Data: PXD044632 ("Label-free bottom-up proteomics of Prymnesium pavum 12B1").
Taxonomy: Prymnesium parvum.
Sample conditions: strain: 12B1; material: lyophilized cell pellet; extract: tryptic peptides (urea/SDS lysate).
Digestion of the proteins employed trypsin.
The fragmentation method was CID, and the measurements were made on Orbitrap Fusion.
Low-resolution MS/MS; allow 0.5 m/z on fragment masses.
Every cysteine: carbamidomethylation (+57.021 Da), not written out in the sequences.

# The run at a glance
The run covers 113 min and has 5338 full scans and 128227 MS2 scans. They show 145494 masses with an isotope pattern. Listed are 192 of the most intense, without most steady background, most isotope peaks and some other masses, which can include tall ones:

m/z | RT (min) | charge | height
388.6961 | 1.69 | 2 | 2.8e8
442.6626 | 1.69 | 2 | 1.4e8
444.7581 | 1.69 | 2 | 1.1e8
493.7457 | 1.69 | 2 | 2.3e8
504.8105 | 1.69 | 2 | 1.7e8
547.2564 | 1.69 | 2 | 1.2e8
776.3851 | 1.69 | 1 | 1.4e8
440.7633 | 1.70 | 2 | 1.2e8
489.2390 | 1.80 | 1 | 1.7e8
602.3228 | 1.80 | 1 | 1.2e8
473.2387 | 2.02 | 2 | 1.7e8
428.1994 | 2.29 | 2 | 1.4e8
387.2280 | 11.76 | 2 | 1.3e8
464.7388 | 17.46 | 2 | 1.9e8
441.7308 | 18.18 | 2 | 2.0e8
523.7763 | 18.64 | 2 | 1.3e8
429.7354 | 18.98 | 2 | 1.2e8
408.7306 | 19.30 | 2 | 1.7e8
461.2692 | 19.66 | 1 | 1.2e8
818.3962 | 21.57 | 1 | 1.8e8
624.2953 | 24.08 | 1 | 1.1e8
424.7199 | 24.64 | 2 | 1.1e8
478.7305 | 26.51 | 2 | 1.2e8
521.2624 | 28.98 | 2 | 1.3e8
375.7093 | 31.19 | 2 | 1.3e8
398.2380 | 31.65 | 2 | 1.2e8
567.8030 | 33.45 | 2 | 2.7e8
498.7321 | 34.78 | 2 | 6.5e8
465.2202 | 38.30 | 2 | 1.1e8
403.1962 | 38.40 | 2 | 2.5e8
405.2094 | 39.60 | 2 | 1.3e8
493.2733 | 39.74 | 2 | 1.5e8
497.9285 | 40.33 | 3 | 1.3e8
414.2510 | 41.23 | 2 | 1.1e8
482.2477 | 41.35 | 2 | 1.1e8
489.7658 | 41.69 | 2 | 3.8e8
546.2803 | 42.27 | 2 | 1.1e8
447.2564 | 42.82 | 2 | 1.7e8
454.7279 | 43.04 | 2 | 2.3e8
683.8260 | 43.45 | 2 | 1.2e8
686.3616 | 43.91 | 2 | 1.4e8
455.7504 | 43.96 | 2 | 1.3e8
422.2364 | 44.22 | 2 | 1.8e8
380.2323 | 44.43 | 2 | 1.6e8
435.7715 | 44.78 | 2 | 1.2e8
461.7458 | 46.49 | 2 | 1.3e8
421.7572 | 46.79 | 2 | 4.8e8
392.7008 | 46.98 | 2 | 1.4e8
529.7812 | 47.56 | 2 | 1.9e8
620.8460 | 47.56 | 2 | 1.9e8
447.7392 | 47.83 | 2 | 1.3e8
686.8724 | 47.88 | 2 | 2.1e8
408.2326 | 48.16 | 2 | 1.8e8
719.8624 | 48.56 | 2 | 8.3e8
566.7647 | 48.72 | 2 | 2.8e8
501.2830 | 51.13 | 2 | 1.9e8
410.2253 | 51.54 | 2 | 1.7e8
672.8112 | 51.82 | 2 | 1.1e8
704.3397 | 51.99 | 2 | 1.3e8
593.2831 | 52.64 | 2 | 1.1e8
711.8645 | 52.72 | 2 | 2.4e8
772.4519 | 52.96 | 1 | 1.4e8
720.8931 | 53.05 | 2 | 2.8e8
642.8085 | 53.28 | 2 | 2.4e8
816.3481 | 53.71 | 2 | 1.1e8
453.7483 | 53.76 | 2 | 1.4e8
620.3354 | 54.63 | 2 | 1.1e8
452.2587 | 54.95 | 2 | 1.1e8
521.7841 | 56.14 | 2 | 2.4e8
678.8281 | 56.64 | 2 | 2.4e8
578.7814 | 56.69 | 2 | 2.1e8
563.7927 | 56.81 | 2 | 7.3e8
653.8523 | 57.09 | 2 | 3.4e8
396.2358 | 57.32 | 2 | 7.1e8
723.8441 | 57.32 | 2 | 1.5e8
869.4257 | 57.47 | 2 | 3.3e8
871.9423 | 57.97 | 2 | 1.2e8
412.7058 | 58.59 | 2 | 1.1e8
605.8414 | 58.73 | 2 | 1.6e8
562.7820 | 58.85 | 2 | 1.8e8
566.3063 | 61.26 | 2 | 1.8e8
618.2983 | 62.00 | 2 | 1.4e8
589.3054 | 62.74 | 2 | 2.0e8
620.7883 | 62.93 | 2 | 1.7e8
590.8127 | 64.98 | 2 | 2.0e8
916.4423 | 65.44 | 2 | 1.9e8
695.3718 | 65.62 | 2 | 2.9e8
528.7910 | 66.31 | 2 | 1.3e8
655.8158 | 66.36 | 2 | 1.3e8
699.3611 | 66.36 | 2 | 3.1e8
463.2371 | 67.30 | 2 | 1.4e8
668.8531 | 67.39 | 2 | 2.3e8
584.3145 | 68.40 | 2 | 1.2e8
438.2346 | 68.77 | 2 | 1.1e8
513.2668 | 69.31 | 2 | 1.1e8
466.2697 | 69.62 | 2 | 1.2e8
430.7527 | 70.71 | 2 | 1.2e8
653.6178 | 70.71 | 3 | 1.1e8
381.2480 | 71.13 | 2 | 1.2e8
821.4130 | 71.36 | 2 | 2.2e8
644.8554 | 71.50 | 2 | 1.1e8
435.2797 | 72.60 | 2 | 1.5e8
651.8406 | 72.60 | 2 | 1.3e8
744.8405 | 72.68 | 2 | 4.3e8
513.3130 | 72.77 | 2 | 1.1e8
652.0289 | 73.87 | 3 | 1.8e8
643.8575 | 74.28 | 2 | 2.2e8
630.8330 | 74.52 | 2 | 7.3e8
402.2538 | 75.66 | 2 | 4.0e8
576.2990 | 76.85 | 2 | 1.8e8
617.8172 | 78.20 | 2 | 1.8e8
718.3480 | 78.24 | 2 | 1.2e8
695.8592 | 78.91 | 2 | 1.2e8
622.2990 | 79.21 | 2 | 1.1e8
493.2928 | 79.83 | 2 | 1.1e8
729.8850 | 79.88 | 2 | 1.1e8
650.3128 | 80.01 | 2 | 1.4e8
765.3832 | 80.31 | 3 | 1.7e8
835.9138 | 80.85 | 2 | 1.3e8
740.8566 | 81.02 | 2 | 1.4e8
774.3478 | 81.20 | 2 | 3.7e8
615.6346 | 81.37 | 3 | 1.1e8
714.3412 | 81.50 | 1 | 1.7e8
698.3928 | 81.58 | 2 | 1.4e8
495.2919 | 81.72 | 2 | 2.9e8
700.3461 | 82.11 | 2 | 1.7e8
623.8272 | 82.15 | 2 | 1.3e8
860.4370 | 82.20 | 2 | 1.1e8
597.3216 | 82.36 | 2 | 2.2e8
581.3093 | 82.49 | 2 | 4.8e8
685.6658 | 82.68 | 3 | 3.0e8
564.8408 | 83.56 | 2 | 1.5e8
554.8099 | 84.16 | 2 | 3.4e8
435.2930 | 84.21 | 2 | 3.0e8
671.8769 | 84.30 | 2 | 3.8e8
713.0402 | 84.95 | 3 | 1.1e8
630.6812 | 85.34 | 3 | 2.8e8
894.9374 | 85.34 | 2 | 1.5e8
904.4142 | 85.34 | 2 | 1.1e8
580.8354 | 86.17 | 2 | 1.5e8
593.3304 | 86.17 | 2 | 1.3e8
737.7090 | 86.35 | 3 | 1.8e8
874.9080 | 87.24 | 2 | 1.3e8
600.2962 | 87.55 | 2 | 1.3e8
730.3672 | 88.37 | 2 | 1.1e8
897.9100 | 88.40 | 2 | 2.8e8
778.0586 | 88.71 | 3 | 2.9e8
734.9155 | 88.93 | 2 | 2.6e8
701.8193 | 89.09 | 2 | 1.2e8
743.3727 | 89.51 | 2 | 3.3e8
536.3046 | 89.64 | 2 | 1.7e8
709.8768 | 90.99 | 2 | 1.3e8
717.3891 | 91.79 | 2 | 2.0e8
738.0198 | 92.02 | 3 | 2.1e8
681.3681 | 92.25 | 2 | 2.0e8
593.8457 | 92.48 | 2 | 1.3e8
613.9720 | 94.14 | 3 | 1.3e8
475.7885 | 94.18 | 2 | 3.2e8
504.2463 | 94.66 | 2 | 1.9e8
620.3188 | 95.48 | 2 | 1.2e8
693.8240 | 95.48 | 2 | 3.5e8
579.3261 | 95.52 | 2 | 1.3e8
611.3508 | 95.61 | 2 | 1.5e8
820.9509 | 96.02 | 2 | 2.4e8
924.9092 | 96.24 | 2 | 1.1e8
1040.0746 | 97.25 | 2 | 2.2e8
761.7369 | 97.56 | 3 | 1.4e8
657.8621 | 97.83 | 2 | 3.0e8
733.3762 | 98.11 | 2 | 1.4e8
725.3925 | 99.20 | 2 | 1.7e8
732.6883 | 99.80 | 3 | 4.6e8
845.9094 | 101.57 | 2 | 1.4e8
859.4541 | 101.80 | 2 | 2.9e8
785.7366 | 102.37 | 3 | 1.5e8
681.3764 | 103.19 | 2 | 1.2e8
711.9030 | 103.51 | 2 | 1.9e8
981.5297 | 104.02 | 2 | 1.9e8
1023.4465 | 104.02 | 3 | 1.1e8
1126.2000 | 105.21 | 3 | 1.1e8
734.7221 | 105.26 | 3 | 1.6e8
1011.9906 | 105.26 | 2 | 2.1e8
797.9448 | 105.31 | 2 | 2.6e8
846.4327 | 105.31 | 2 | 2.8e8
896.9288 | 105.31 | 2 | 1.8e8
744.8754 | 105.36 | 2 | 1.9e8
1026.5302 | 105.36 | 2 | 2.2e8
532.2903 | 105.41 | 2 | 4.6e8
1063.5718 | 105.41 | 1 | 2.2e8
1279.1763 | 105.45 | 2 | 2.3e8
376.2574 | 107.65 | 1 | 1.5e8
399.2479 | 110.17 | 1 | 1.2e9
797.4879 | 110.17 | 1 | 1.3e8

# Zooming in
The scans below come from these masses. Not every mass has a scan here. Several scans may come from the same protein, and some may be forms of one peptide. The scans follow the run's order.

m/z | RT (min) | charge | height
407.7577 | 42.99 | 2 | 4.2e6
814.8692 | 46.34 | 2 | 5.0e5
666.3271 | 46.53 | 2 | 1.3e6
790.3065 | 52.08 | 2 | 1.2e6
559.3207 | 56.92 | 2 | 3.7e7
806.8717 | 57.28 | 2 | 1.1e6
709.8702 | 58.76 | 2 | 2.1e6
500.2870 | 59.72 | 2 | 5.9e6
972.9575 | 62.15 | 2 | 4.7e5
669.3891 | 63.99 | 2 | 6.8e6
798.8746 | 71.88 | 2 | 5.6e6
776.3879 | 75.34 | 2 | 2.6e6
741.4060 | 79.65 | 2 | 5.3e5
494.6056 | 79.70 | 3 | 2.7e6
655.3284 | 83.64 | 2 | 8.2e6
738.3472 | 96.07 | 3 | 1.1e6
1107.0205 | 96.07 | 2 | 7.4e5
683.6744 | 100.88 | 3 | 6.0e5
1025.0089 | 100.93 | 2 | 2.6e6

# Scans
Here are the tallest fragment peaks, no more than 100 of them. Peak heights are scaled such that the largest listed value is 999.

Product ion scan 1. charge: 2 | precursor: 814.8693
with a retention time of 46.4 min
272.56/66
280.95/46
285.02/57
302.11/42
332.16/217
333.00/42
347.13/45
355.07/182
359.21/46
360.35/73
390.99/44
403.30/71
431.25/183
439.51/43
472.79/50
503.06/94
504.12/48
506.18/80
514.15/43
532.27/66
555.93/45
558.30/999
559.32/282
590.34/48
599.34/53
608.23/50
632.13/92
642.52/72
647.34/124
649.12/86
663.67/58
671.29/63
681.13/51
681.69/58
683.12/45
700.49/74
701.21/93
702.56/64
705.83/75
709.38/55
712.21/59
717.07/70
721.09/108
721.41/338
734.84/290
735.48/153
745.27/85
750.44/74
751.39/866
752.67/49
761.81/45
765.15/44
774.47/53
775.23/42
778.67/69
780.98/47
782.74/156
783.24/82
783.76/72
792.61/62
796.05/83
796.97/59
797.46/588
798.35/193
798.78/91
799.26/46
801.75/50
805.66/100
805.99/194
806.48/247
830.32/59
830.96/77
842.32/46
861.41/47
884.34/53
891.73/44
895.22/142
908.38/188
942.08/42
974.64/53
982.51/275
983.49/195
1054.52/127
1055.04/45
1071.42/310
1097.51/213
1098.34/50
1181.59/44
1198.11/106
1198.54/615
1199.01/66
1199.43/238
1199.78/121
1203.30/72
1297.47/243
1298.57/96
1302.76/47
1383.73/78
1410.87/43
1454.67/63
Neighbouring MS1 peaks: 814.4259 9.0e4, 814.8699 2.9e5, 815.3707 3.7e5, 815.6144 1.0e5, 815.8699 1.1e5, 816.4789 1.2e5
Call: AM[Oxidation]IVTDNM[Oxidation]YPNTAR
Confidence: 0.99
Fragment matches:
- b3, 332.16
- y3, 347.13
- a4, 403.30
- b4, 431.25
- b5, 532.27
- y5, 558.30
- y5 iso1, 559.32
- b6, 647.34
- y12^2, 705.83
- y6, 721.41
- prec-H2O^2, 805.99
- b8, 908.38
- y8, 982.51
- y8 iso1, 983.49
- b9-NH3, 1054.52
- b9, 1071.42
- y9, 1097.51
- y9 iso1, 1098.34
- y10-NH3, 1181.59
- y10, 1198.54
- y11, 1297.47
- y11 iso1, 1298.57
- b12, 1383.73
- b13, 1454.67

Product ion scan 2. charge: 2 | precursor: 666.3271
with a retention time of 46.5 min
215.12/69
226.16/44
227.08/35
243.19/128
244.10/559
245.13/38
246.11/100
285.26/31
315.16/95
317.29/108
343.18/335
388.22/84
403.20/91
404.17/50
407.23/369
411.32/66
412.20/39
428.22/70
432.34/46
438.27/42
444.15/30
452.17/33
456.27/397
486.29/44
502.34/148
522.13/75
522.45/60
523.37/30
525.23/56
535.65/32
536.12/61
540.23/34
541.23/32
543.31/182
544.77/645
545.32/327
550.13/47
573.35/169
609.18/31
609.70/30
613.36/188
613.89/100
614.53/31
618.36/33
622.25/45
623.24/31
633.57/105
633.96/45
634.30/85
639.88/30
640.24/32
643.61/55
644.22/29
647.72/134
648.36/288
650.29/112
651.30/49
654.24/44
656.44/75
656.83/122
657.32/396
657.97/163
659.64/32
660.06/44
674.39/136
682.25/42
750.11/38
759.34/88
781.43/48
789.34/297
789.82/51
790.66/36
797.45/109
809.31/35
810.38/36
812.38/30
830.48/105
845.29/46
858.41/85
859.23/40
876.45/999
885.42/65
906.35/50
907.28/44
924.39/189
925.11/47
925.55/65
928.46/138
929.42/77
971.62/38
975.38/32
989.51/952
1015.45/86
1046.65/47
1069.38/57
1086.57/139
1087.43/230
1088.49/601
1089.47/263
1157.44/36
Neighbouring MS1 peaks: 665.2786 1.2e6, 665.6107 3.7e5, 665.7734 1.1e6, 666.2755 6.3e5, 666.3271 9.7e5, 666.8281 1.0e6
Call: DGAVLSDTANAAAR
Confidence: 0.99
Fragment matches:
- b3-H2O, 226.16
- b3, 244.10
- y2, 246.11
- a4, 315.16
- y3, 317.29
- b4, 343.18
- y4, 388.22
- a5, 428.22
- b5-H2O, 438.27
- b5, 456.27
- y5, 502.34
- b6-H2O, 525.23
- b6, 543.31
- y11^2, 544.77
- y6, 573.35
- b7-H2O, 640.24
- y7-H2O, 656.44
- prec-H2O^2, 657.32
- y7, 674.39
- b8, 759.34
- y8, 789.34
- b9-H2O, 812.38
- b9, 830.48
- y9-H2O, 858.41
- y9-H2O iso1, 859.23
- y9, 876.45
- y10, 989.51
- b11, 1015.45
- b12, 1086.57
- y11, 1088.49
- y11 iso1, 1089.47

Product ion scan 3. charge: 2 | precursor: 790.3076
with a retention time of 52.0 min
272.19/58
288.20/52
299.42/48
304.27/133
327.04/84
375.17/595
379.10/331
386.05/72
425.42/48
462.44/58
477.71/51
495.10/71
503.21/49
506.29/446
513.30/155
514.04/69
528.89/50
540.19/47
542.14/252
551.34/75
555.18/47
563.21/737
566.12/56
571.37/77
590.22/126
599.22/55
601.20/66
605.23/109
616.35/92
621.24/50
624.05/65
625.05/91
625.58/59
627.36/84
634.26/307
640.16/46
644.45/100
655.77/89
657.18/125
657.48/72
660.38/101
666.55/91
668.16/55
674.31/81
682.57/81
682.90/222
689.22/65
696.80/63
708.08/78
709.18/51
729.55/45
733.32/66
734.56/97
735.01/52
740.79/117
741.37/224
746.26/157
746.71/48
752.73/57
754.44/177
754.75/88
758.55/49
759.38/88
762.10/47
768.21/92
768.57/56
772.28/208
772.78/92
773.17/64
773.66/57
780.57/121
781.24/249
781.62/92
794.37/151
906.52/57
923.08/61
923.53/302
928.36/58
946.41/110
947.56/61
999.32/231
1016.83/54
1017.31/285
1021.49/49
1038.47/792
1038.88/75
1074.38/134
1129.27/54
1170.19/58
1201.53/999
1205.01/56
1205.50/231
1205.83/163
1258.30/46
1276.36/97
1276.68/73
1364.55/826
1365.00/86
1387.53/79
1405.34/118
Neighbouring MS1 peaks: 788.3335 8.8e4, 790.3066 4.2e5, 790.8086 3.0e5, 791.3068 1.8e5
Call: SQYYDECAGMAER
Confidence: 0.99
Fragment matches:
- y2, 304.27
- y3, 375.17
- b3, 379.10
- y4, 506.29
- b4, 542.14
- y5, 563.21
- y6-H2O, 616.35
- y6, 634.26
- b5-NH3, 640.16
- b5, 657.18
- y11^2, 682.90
- b6-H2O, 768.21
- prec-H2O^2, 781.24
- y7, 794.37
- y8, 923.53
- b7-H2O, 928.36
- b7, 946.41
- b7 iso1, 947.56
- b8-H2O, 999.32
- b8, 1017.31
- y9-NH3, 1021.49
- y9, 1038.47
- b9, 1074.38
- y10, 1201.53
- b10, 1205.50
- b11, 1276.36
- y11, 1364.55
- b12-H2O, 1387.53
- b12, 1405.34

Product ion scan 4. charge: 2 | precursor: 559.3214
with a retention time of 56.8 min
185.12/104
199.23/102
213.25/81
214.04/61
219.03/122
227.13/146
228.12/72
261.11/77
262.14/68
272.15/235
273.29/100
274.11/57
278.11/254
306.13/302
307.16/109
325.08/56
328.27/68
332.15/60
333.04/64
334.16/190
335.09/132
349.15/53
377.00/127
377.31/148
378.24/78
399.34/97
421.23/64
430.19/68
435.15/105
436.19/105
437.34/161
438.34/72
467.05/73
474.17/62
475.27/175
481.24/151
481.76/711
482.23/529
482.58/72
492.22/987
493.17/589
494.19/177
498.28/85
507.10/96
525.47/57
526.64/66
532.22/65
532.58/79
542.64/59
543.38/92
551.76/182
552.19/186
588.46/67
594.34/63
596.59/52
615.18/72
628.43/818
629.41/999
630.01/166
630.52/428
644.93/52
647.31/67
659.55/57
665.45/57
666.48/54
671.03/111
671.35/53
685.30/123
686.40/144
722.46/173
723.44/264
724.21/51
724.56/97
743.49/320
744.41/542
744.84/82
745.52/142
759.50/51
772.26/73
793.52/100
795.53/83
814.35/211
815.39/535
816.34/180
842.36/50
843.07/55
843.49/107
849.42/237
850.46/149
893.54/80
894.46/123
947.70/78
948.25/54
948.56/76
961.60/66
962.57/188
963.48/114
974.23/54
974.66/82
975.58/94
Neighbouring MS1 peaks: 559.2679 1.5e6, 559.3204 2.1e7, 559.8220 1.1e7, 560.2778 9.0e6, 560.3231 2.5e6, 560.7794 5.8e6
Call: no confident match

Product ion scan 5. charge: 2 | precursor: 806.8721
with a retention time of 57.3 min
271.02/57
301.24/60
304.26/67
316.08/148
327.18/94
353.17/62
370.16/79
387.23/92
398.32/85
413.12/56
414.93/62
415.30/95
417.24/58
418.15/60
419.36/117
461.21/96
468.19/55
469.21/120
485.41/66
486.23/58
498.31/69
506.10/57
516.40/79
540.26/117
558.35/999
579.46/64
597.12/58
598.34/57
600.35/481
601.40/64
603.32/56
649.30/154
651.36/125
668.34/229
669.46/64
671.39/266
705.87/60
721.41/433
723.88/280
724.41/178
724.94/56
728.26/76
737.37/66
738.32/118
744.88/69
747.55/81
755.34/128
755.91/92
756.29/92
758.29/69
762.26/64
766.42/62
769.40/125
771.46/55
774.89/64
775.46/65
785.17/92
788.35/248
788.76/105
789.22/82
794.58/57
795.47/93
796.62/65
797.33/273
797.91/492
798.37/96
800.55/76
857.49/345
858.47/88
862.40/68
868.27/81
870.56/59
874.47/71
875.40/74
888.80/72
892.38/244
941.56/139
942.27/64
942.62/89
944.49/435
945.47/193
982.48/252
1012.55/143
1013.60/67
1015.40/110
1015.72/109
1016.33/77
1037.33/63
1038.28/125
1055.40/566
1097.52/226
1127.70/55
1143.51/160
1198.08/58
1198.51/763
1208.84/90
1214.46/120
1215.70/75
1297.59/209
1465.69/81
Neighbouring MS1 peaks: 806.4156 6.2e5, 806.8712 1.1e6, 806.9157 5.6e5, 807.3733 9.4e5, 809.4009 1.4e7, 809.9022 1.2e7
Compared with scan 1, this peptide measures about 15.99 Da lighter. The peaks in common include that scan's y5, y6, y8, y9, y10, y11 and y12^2. Moved by the same mass: that scan's b3 to 316.08, b4 to 415.30, b5 to 516.40, b8 to 892.38, b9 to 1055.40.
Call: AMIVTDNM[Oxidation]YPNTAR
Confidence: 0.99
Fragment matches:
- b3, 316.08
- a4, 387.23
- b4, 415.30
- y4, 461.21
- b5-H2O, 498.31
- b5, 516.40
- y5-H2O or y9-H2O^2, 540.26
- y5, 558.35
- a6, 603.32
- y11^2, 649.30
- y12^2, 705.87
- y6, 721.41
- b7-NH3, 728.26
- y13^2, 771.46
- prec-H2O^2, 797.91
- y7, 868.27
- b8-H2O, 874.47
- b8-NH3, 875.40
- b8, 892.38
- y8, 982.48
- b9, 1055.40
- y9, 1097.52
- y10, 1198.51
- y11, 1297.59

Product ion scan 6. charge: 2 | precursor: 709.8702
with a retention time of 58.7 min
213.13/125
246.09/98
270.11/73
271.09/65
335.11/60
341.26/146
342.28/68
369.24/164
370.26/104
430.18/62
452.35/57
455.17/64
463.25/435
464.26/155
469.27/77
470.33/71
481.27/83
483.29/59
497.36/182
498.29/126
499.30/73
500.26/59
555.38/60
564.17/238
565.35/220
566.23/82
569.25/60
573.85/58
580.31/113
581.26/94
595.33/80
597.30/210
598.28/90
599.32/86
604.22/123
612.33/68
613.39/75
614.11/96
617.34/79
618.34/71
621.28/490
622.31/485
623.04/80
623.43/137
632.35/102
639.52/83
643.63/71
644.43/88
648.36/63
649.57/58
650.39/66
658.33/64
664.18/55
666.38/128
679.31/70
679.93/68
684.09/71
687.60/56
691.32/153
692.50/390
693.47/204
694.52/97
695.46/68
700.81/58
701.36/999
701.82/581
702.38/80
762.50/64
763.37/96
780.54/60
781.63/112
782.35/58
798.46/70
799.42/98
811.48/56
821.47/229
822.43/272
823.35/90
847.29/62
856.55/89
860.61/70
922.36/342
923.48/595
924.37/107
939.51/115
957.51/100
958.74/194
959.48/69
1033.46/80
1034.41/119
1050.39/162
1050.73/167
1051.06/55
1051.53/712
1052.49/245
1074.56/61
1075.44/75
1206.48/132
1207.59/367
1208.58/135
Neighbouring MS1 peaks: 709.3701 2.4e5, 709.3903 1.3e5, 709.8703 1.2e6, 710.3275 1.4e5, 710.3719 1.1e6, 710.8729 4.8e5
Call: IVGVQTLSGTGACR
Confidence: 0.99
Fragment matches:
- b2, 213.13
- b3, 270.11
- y2, 335.11
- a4, 341.26
- b4, 369.24
- y4, 463.25
- y4 iso1, 464.26
- a5, 469.27
- b5, 497.36
- y5, 564.17
- b6-H2O, 580.31
- y6-NH3 or y12^2, 604.22
- y6, 621.28
- y7-NH3, 691.32
- prec-NH3^2, 701.82
- b8-H2O, 780.54
- b8, 798.46
- y8, 821.47
- y9, 922.36
- b10-NH3, 939.51
- y10-NH3, 1033.46
- y10, 1050.73
- y12, 1206.48

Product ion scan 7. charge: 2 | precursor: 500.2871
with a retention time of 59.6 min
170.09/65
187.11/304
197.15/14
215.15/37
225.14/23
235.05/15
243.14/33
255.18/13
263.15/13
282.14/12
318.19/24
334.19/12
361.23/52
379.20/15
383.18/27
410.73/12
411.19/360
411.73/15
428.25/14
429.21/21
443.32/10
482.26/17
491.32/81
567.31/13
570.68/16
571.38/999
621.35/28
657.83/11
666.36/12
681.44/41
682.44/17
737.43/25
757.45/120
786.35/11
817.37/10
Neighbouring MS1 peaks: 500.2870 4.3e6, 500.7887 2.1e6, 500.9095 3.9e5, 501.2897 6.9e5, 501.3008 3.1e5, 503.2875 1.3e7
Call: EIGEPITIK
Confidence: 0.75
Could also be: something else (confidence 0.25)
Fragment matches:
- a2, 215.15
- b2-H2O, 225.14
- y3, 361.23
- b4-H2O, 411.19
- b4, 429.21
- prec-H2O^2, 491.32
- y5, 571.38
- b6-H2O, 621.35
- y7, 757.45

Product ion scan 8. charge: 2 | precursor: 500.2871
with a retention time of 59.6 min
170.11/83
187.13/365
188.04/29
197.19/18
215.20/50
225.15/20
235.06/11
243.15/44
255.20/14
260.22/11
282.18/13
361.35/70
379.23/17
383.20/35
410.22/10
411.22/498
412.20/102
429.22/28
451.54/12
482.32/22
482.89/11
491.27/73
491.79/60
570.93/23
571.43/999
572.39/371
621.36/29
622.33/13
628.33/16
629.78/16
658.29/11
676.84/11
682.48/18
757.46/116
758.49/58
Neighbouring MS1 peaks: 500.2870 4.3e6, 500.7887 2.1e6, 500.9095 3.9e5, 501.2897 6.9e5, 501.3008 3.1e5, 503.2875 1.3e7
Call: EIGEPITIK
Confidence: 0.80
Could also be: something else (confidence 0.20)
Fragment matches:
- a2, 215.20
- b2-H2O, 225.15
- y2, 260.22
- y3, 361.35
- b4-H2O, 411.22
- b4-H2O iso1, 412.20
- b4, 429.22
- prec-H2O^2, 491.27
- y5, 571.43
- y5 iso1, 572.39
- b6-H2O, 621.36
- b6-H2O iso1, 622.33
- y7, 757.46
- y7 iso1, 758.49

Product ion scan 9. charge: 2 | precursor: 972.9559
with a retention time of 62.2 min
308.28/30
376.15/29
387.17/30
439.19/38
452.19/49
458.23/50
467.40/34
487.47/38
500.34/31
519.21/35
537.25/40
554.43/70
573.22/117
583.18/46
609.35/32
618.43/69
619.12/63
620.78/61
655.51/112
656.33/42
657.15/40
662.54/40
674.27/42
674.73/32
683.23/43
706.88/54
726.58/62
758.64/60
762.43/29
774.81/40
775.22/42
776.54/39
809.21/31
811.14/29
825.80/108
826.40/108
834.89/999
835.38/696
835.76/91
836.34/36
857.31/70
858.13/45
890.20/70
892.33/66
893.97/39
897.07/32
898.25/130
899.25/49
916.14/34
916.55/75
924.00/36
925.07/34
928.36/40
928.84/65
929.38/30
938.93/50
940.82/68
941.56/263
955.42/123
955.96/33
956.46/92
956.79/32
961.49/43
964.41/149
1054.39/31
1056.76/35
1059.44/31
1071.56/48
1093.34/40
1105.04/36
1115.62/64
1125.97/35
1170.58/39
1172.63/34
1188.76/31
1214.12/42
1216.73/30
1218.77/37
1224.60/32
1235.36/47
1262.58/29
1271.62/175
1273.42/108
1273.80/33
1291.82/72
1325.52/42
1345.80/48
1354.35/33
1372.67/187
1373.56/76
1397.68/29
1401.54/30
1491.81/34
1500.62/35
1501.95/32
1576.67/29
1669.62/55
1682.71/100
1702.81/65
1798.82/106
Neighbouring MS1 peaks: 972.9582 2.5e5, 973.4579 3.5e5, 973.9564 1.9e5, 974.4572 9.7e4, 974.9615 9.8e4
Call: LYPAGATTNSASGVTDYEK
Confidence: 0.99
Fragment matches:
- y3, 439.19
- y4-NH3, 537.25
- y4, 554.43
- b6, 573.22
- y5, 655.51
- b7, 674.27
- y17-H2O^2, 825.80
- y17^2, 834.89
- y8, 898.25
- y8 iso1, 899.25
- y11, 1170.58
- y12, 1271.62
- y13, 1372.67
- y15, 1500.62
- b18, 1798.82

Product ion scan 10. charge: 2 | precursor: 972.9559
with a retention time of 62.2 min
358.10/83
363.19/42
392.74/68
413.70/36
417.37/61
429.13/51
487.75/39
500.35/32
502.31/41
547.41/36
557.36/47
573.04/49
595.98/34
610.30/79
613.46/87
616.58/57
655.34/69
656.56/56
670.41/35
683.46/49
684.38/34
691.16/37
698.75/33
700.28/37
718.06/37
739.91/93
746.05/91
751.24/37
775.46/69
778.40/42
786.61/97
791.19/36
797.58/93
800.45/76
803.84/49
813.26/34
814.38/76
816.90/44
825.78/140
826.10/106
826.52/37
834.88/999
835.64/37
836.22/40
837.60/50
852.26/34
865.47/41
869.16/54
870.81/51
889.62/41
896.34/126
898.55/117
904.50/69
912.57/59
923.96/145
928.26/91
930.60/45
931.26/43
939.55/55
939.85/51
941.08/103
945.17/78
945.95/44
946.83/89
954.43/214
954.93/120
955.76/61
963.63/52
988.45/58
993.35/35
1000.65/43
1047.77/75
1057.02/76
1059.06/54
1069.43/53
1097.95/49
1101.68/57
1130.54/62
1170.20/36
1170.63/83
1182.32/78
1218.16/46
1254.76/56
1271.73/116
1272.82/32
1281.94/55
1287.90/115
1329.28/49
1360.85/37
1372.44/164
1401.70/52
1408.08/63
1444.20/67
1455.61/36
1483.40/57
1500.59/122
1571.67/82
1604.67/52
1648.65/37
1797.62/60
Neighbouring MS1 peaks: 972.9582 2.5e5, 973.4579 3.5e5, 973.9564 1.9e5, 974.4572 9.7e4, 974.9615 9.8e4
The same precursor as scan 9 and at about the same time. The peaks in common include that scan's y5, y8, y11, y12, y13, y15 and y17^2.
Call: LYPAGATTNSASGVTDYEK
Confidence: 0.99
Fragment matches:
- a4, 417.37
- b5, 502.31
- y5, 655.34
- b8, 775.46
- y16^2, 786.61
- y17-H2O^2, 826.10
- y17^2, 834.88
- b9, 889.62
- y8, 898.55
- y11, 1170.63
- y12, 1271.73
- y12 iso1, 1272.82
- y13, 1372.44
- y15, 1500.59
- y16, 1571.67

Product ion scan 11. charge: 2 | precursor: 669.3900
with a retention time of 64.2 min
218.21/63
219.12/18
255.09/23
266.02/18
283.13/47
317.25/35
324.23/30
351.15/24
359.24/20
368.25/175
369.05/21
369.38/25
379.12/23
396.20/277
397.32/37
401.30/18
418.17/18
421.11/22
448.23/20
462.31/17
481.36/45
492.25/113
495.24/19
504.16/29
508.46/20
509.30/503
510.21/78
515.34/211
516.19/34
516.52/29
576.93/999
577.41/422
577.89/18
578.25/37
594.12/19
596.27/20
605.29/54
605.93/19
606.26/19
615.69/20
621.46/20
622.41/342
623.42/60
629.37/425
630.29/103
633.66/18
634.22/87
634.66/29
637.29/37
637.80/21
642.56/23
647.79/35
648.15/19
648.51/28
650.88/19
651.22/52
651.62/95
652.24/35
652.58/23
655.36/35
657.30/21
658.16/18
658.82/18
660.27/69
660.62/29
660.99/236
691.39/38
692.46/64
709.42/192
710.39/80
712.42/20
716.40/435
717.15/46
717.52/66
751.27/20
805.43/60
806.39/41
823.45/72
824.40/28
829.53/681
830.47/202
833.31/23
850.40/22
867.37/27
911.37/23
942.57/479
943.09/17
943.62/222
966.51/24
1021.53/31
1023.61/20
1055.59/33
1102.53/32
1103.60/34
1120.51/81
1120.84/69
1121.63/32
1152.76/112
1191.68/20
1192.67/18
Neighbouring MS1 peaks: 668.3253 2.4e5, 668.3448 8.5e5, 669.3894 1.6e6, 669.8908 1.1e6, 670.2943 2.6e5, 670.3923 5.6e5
Call: ANPIIISNPTVAK
Confidence: 0.99
Fragment matches:
- y2, 218.21
- a3, 255.09
- b3, 283.13
- y3, 317.25
- a4, 368.25
- b4-NH3, 379.12
- b4, 396.20
- b4 iso1, 397.32
- a5, 481.36
- b5-NH3, 492.25
- b5, 509.30
- b5 iso1, 510.21
- y5, 515.34
- y5 iso1, 516.19
- y11^2, 576.93
- b6-NH3, 605.29
- b6, 622.41
- b6 iso1, 623.42
- y6, 629.37
- y6 iso1, 630.29
- y12^2, 634.22
- b7-H2O, 691.39
- b7-NH3, 692.46
- b7, 709.42
- b7 iso1, 710.39
- y7, 716.40
- b8-H2O, 805.43
- b8, 823.45
- b8 iso1, 824.40
- y8, 829.53
- y8 iso1, 830.47
- y9, 942.57
- b10, 1021.53
- y10, 1055.59
- b11-NH3, 1103.60
- b11, 1120.51
- y11, 1152.76
- b12, 1191.68
- b12 iso1, 1192.67

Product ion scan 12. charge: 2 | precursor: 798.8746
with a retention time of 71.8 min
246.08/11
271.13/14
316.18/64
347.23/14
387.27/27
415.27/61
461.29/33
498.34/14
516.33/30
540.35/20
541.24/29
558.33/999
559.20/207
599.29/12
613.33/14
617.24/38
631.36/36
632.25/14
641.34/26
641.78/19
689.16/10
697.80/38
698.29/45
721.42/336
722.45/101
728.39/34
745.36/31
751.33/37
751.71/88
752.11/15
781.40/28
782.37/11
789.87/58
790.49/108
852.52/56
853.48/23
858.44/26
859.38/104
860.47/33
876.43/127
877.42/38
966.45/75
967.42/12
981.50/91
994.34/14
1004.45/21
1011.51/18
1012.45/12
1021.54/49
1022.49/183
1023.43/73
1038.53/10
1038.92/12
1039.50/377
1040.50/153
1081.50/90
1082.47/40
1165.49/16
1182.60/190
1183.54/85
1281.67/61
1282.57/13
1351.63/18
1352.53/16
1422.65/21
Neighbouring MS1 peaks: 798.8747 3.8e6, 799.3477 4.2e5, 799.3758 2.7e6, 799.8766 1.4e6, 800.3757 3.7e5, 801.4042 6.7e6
Against scan 5, this peptide measures about 16.00 Da lighter. Recurring here: that scan's b3, b4, b5, y4, y5 and y6. Moved by the same mass: scan 5's b8 to 876.43, b9 to 1039.50, y7 to 852.52, y8 to 966.45, y9 to 1081.50.
Call: AMIVTDNMYPNTAR
Confidence: 0.99
Fragment matches:
- b3, 316.18
- y3, 347.23
- a4, 387.27
- b4, 415.27
- y4, 461.29
- b5-H2O, 498.34
- b5, 516.33
- y5-H2O, 540.35
- y5, 558.33
- y5 iso1, 559.20
- b6-H2O, 613.33
- b6, 631.36
- b6 iso1, 632.25
- y11^2, 641.34
- y12^2, 697.80
- y6, 721.42
- y6 iso1, 722.45
- b7-NH3, 728.39
- b7, 745.36
- prec-H2O^2, 789.87
- y7, 852.52
- y7 iso1, 853.48
- b8-H2O, 858.44
- b8-NH3, 859.38
- b8-NH3 iso1, 860.47
- b8, 876.43
- b8 iso1, 877.42
- y8, 966.45
- y8 iso1, 967.42
- b9-H2O, 1021.54
- b9-NH3, 1022.49
- b9-NH3 iso1, 1023.43
- b9, 1039.50
- b9 iso1, 1040.50
- y9, 1081.50
- y9 iso1, 1082.47
- y10, 1182.60
- y10 iso1, 1183.54
- y11, 1281.67
- y11 iso1, 1282.57
- b12, 1351.63
- b12 iso1, 1352.53
- b13, 1422.65

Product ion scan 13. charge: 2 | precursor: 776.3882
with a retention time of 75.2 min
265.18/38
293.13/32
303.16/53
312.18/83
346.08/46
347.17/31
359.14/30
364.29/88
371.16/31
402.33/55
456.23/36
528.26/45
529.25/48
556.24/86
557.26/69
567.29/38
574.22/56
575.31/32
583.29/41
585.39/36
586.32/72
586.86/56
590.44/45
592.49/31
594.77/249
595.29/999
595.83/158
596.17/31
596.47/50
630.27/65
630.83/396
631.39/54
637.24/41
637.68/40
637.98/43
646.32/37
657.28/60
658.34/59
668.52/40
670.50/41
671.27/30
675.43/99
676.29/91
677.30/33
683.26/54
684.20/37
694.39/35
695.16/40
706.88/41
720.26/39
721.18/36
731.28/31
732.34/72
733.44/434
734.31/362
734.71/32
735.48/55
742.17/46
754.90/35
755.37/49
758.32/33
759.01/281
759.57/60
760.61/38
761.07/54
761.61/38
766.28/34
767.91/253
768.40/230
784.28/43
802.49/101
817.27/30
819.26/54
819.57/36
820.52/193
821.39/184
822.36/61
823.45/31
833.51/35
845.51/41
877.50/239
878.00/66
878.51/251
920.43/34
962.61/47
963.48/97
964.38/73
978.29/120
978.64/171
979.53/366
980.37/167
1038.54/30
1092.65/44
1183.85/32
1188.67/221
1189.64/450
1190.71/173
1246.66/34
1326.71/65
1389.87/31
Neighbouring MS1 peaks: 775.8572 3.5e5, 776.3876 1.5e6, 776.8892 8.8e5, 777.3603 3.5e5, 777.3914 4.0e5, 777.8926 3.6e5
Call: EYAPITGSPSFVQR
Confidence: 0.99
Fragment matches:
- a2, 265.18
- b2, 293.13
- y2, 303.16
- b3, 364.29
- y3, 402.33
- b5-H2O, 556.24
- y11^2, 595.29
- y12^2, 630.83
- b6, 675.43
- b7, 732.34
- y6, 733.44
- y7-H2O, 802.49
- b8, 819.57
- y7, 820.52
- y8, 877.50
- y9, 978.64
- y11, 1188.67

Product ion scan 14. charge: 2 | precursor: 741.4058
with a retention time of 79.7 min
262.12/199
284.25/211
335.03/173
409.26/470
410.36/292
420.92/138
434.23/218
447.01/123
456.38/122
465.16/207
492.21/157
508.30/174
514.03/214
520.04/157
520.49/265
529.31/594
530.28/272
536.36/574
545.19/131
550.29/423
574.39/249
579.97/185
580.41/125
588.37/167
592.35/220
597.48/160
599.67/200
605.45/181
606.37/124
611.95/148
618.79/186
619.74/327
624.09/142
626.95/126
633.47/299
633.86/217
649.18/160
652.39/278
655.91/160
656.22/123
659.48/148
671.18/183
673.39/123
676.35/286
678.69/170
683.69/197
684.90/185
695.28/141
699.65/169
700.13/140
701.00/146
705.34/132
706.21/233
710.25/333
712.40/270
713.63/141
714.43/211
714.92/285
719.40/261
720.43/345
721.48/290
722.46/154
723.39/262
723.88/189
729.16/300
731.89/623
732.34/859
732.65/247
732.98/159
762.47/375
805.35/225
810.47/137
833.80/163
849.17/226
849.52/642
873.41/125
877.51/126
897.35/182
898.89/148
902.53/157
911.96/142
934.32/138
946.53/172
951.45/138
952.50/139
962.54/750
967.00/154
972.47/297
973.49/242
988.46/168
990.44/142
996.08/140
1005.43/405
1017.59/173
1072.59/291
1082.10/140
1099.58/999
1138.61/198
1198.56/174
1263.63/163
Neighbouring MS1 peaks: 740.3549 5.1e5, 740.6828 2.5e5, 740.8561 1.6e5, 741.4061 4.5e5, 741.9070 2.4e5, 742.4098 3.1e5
Call: IGIVHLEALASCAK
Confidence: 0.99
Fragment matches:
- b3, 284.25
- b5, 520.49
- y5, 536.36
- y10^2, 550.29
- a6, 605.45
- b6, 633.47
- y7, 720.43
- prec-H2O^2, 732.34
- b7, 762.47
- y8, 849.52
- b9, 946.53
- y9, 962.54
- b10, 1017.59
- y10, 1099.58

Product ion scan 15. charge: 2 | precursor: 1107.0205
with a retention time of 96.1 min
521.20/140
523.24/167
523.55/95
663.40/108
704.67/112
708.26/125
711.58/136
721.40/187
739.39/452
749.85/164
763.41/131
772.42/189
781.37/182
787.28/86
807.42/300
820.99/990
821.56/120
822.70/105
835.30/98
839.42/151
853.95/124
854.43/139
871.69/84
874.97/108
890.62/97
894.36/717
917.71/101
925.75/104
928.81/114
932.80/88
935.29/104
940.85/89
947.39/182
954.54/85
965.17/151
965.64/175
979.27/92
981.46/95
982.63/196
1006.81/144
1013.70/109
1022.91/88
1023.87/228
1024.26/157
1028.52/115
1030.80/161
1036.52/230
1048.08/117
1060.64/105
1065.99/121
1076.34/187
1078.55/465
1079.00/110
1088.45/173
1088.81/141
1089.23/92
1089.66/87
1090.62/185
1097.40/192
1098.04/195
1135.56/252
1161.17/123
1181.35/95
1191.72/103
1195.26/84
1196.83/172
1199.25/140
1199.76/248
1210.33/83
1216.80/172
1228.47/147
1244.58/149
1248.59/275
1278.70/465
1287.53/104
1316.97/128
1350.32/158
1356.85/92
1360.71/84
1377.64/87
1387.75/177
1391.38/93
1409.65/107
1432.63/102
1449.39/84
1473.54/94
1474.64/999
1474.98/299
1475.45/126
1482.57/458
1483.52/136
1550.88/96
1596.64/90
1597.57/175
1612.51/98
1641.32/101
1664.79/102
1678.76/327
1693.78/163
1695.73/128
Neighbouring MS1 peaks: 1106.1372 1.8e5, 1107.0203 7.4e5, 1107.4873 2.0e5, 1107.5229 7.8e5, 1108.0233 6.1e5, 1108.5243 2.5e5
Call: FLM[Oxidation]DSEPVSILASGSCQIDK
Confidence: 0.99
Fragment matches:
- b4, 523.24
- y5, 663.40
- b6-H2O, 721.40
- b6, 739.39
- y7, 807.42
- y8, 894.36
- b8, 935.29
- y9, 965.64
- y10, 1078.55
- prec-H2O^2, 1098.04
- b10, 1135.56
- y11, 1191.72
- b11, 1248.59
- y12, 1278.70
- y13, 1377.64
- y14, 1474.64
- b15, 1550.88

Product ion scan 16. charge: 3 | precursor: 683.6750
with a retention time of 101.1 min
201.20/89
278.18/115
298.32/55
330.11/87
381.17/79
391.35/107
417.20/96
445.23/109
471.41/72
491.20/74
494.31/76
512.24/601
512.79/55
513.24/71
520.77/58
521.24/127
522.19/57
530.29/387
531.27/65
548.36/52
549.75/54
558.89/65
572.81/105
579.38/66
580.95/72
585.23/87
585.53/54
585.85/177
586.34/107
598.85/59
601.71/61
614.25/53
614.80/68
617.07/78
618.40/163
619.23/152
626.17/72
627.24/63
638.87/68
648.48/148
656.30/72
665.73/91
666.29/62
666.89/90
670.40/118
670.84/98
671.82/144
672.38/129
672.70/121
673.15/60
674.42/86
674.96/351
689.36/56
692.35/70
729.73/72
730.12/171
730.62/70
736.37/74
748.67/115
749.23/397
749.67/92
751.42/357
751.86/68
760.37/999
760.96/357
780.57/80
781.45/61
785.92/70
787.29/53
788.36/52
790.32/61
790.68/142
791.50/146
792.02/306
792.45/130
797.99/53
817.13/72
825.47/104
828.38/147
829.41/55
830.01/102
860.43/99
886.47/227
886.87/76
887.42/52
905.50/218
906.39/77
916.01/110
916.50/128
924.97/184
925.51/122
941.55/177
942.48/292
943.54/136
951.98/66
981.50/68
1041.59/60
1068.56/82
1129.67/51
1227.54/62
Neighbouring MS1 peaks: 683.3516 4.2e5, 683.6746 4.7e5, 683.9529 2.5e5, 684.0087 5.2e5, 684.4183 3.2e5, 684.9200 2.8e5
Call: SIESLPGPEAYDTANIIMK
Confidence: 0.99
Fragment matches:
- b2, 201.20
- y2, 278.18
- b3, 330.11
- y3, 391.35
- b4, 417.20
- b5-H2O, 512.24
- b5, 530.29
- b5 iso1, 531.27
- b11^2, 572.81
- y5, 618.40
- b13-H2O^2, 671.82
- y6, 689.36
- y14-H2O^2, 751.42
- y14^2, 760.37
- y7, 790.68
- y15^2, 817.13
- b16^2, 830.01
- y16^2, 860.43
- b17^2, 886.47
- y8, 905.50
- y8 iso1, 906.39
- y17^2, 924.97
- b18^2, 951.98
- y9, 1068.56

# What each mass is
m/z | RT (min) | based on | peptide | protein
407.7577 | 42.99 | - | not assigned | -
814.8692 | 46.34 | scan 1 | AM[Oxidation]IVTDNM[Oxidation]YPNTAR | Inositol 2-dehydrogenase (A0AB34IW94)
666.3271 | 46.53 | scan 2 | DGAVLSDTANAAAR | Dihydroorotase (A0AB34K0M9)
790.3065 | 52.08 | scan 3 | SQYYDECAGMAER | Aspartate aminotransferase (A0AB34K0Z0)
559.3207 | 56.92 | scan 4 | not assigned | -
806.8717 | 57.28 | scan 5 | AMIVTDNM[Oxidation]YPNTAR | Inositol 2-dehydrogenase (A0AB34IW94)
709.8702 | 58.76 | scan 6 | IVGVQTLSGTGACR | Aspartate aminotransferase (A0AB34K0Z0)
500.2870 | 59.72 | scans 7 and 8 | EIGEPITIK (uncertain) | Inositol 2-dehydrogenase (A0AB34IW94), if the peptide is right
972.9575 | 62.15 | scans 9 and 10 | LYPAGATTNSASGVTDYEK | Dihydroorotase (A0AB34K0M9)
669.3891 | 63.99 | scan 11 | ANPIIISNPTVAK | Inositol 2-dehydrogenase (A0AB34IW94)
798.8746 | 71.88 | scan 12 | AMIVTDNMYPNTAR | Inositol 2-dehydrogenase (A0AB34IW94)
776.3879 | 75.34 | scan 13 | EYAPITGSPSFVQR | Aspartate aminotransferase (A0AB34K0Z0)
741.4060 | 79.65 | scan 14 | IGIVHLEALASCAK | Inositol 2-dehydrogenase (A0AB34IW94)
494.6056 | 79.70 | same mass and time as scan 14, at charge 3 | IGIVHLEALASCAK | Inositol 2-dehydrogenase (A0AB34IW94)
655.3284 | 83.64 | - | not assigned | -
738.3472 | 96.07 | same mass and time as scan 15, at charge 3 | FLM[Oxidation]DSEPVSILASGSCQIDK | Inositol 2-dehydrogenase (A0AB34IW94)
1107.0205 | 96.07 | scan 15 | FLM[Oxidation]DSEPVSILASGSCQIDK | Inositol 2-dehydrogenase (A0AB34IW94)
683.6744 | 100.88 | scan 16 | SIESLPGPEAYDTANIIMK | Inositol 2-dehydrogenase (A0AB34IW94)
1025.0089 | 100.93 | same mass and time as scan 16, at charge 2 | SIESLPGPEAYDTANIIMK | Inositol 2-dehydrogenase (A0AB34IW94)

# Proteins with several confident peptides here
- Scans 1, 5, 11, 12, 14, 15 and 16: 5 peptides of Inositol 2-dehydrogenase (AB1Y20_004409, A0AB34IW94). These scans cover residues 50-76, 250-288 and 318-331 of its 451 residues. Scans 7 and 8 may belong here too.
- Scans 2, 9 and 10: 2 peptides of Dihydroorotase (AB1Y20_015190, A0AB34K0M9). These scans cover residues 21-34 and 107-125 of its 353 residues.
- Scans 3, 6 and 13: 3 peptides of Aspartate aminotransferase (AB1Y20_009529, A0AB34K0Z0). These scans cover residues 103-116, 134-147 and 346-358 of its 444 residues.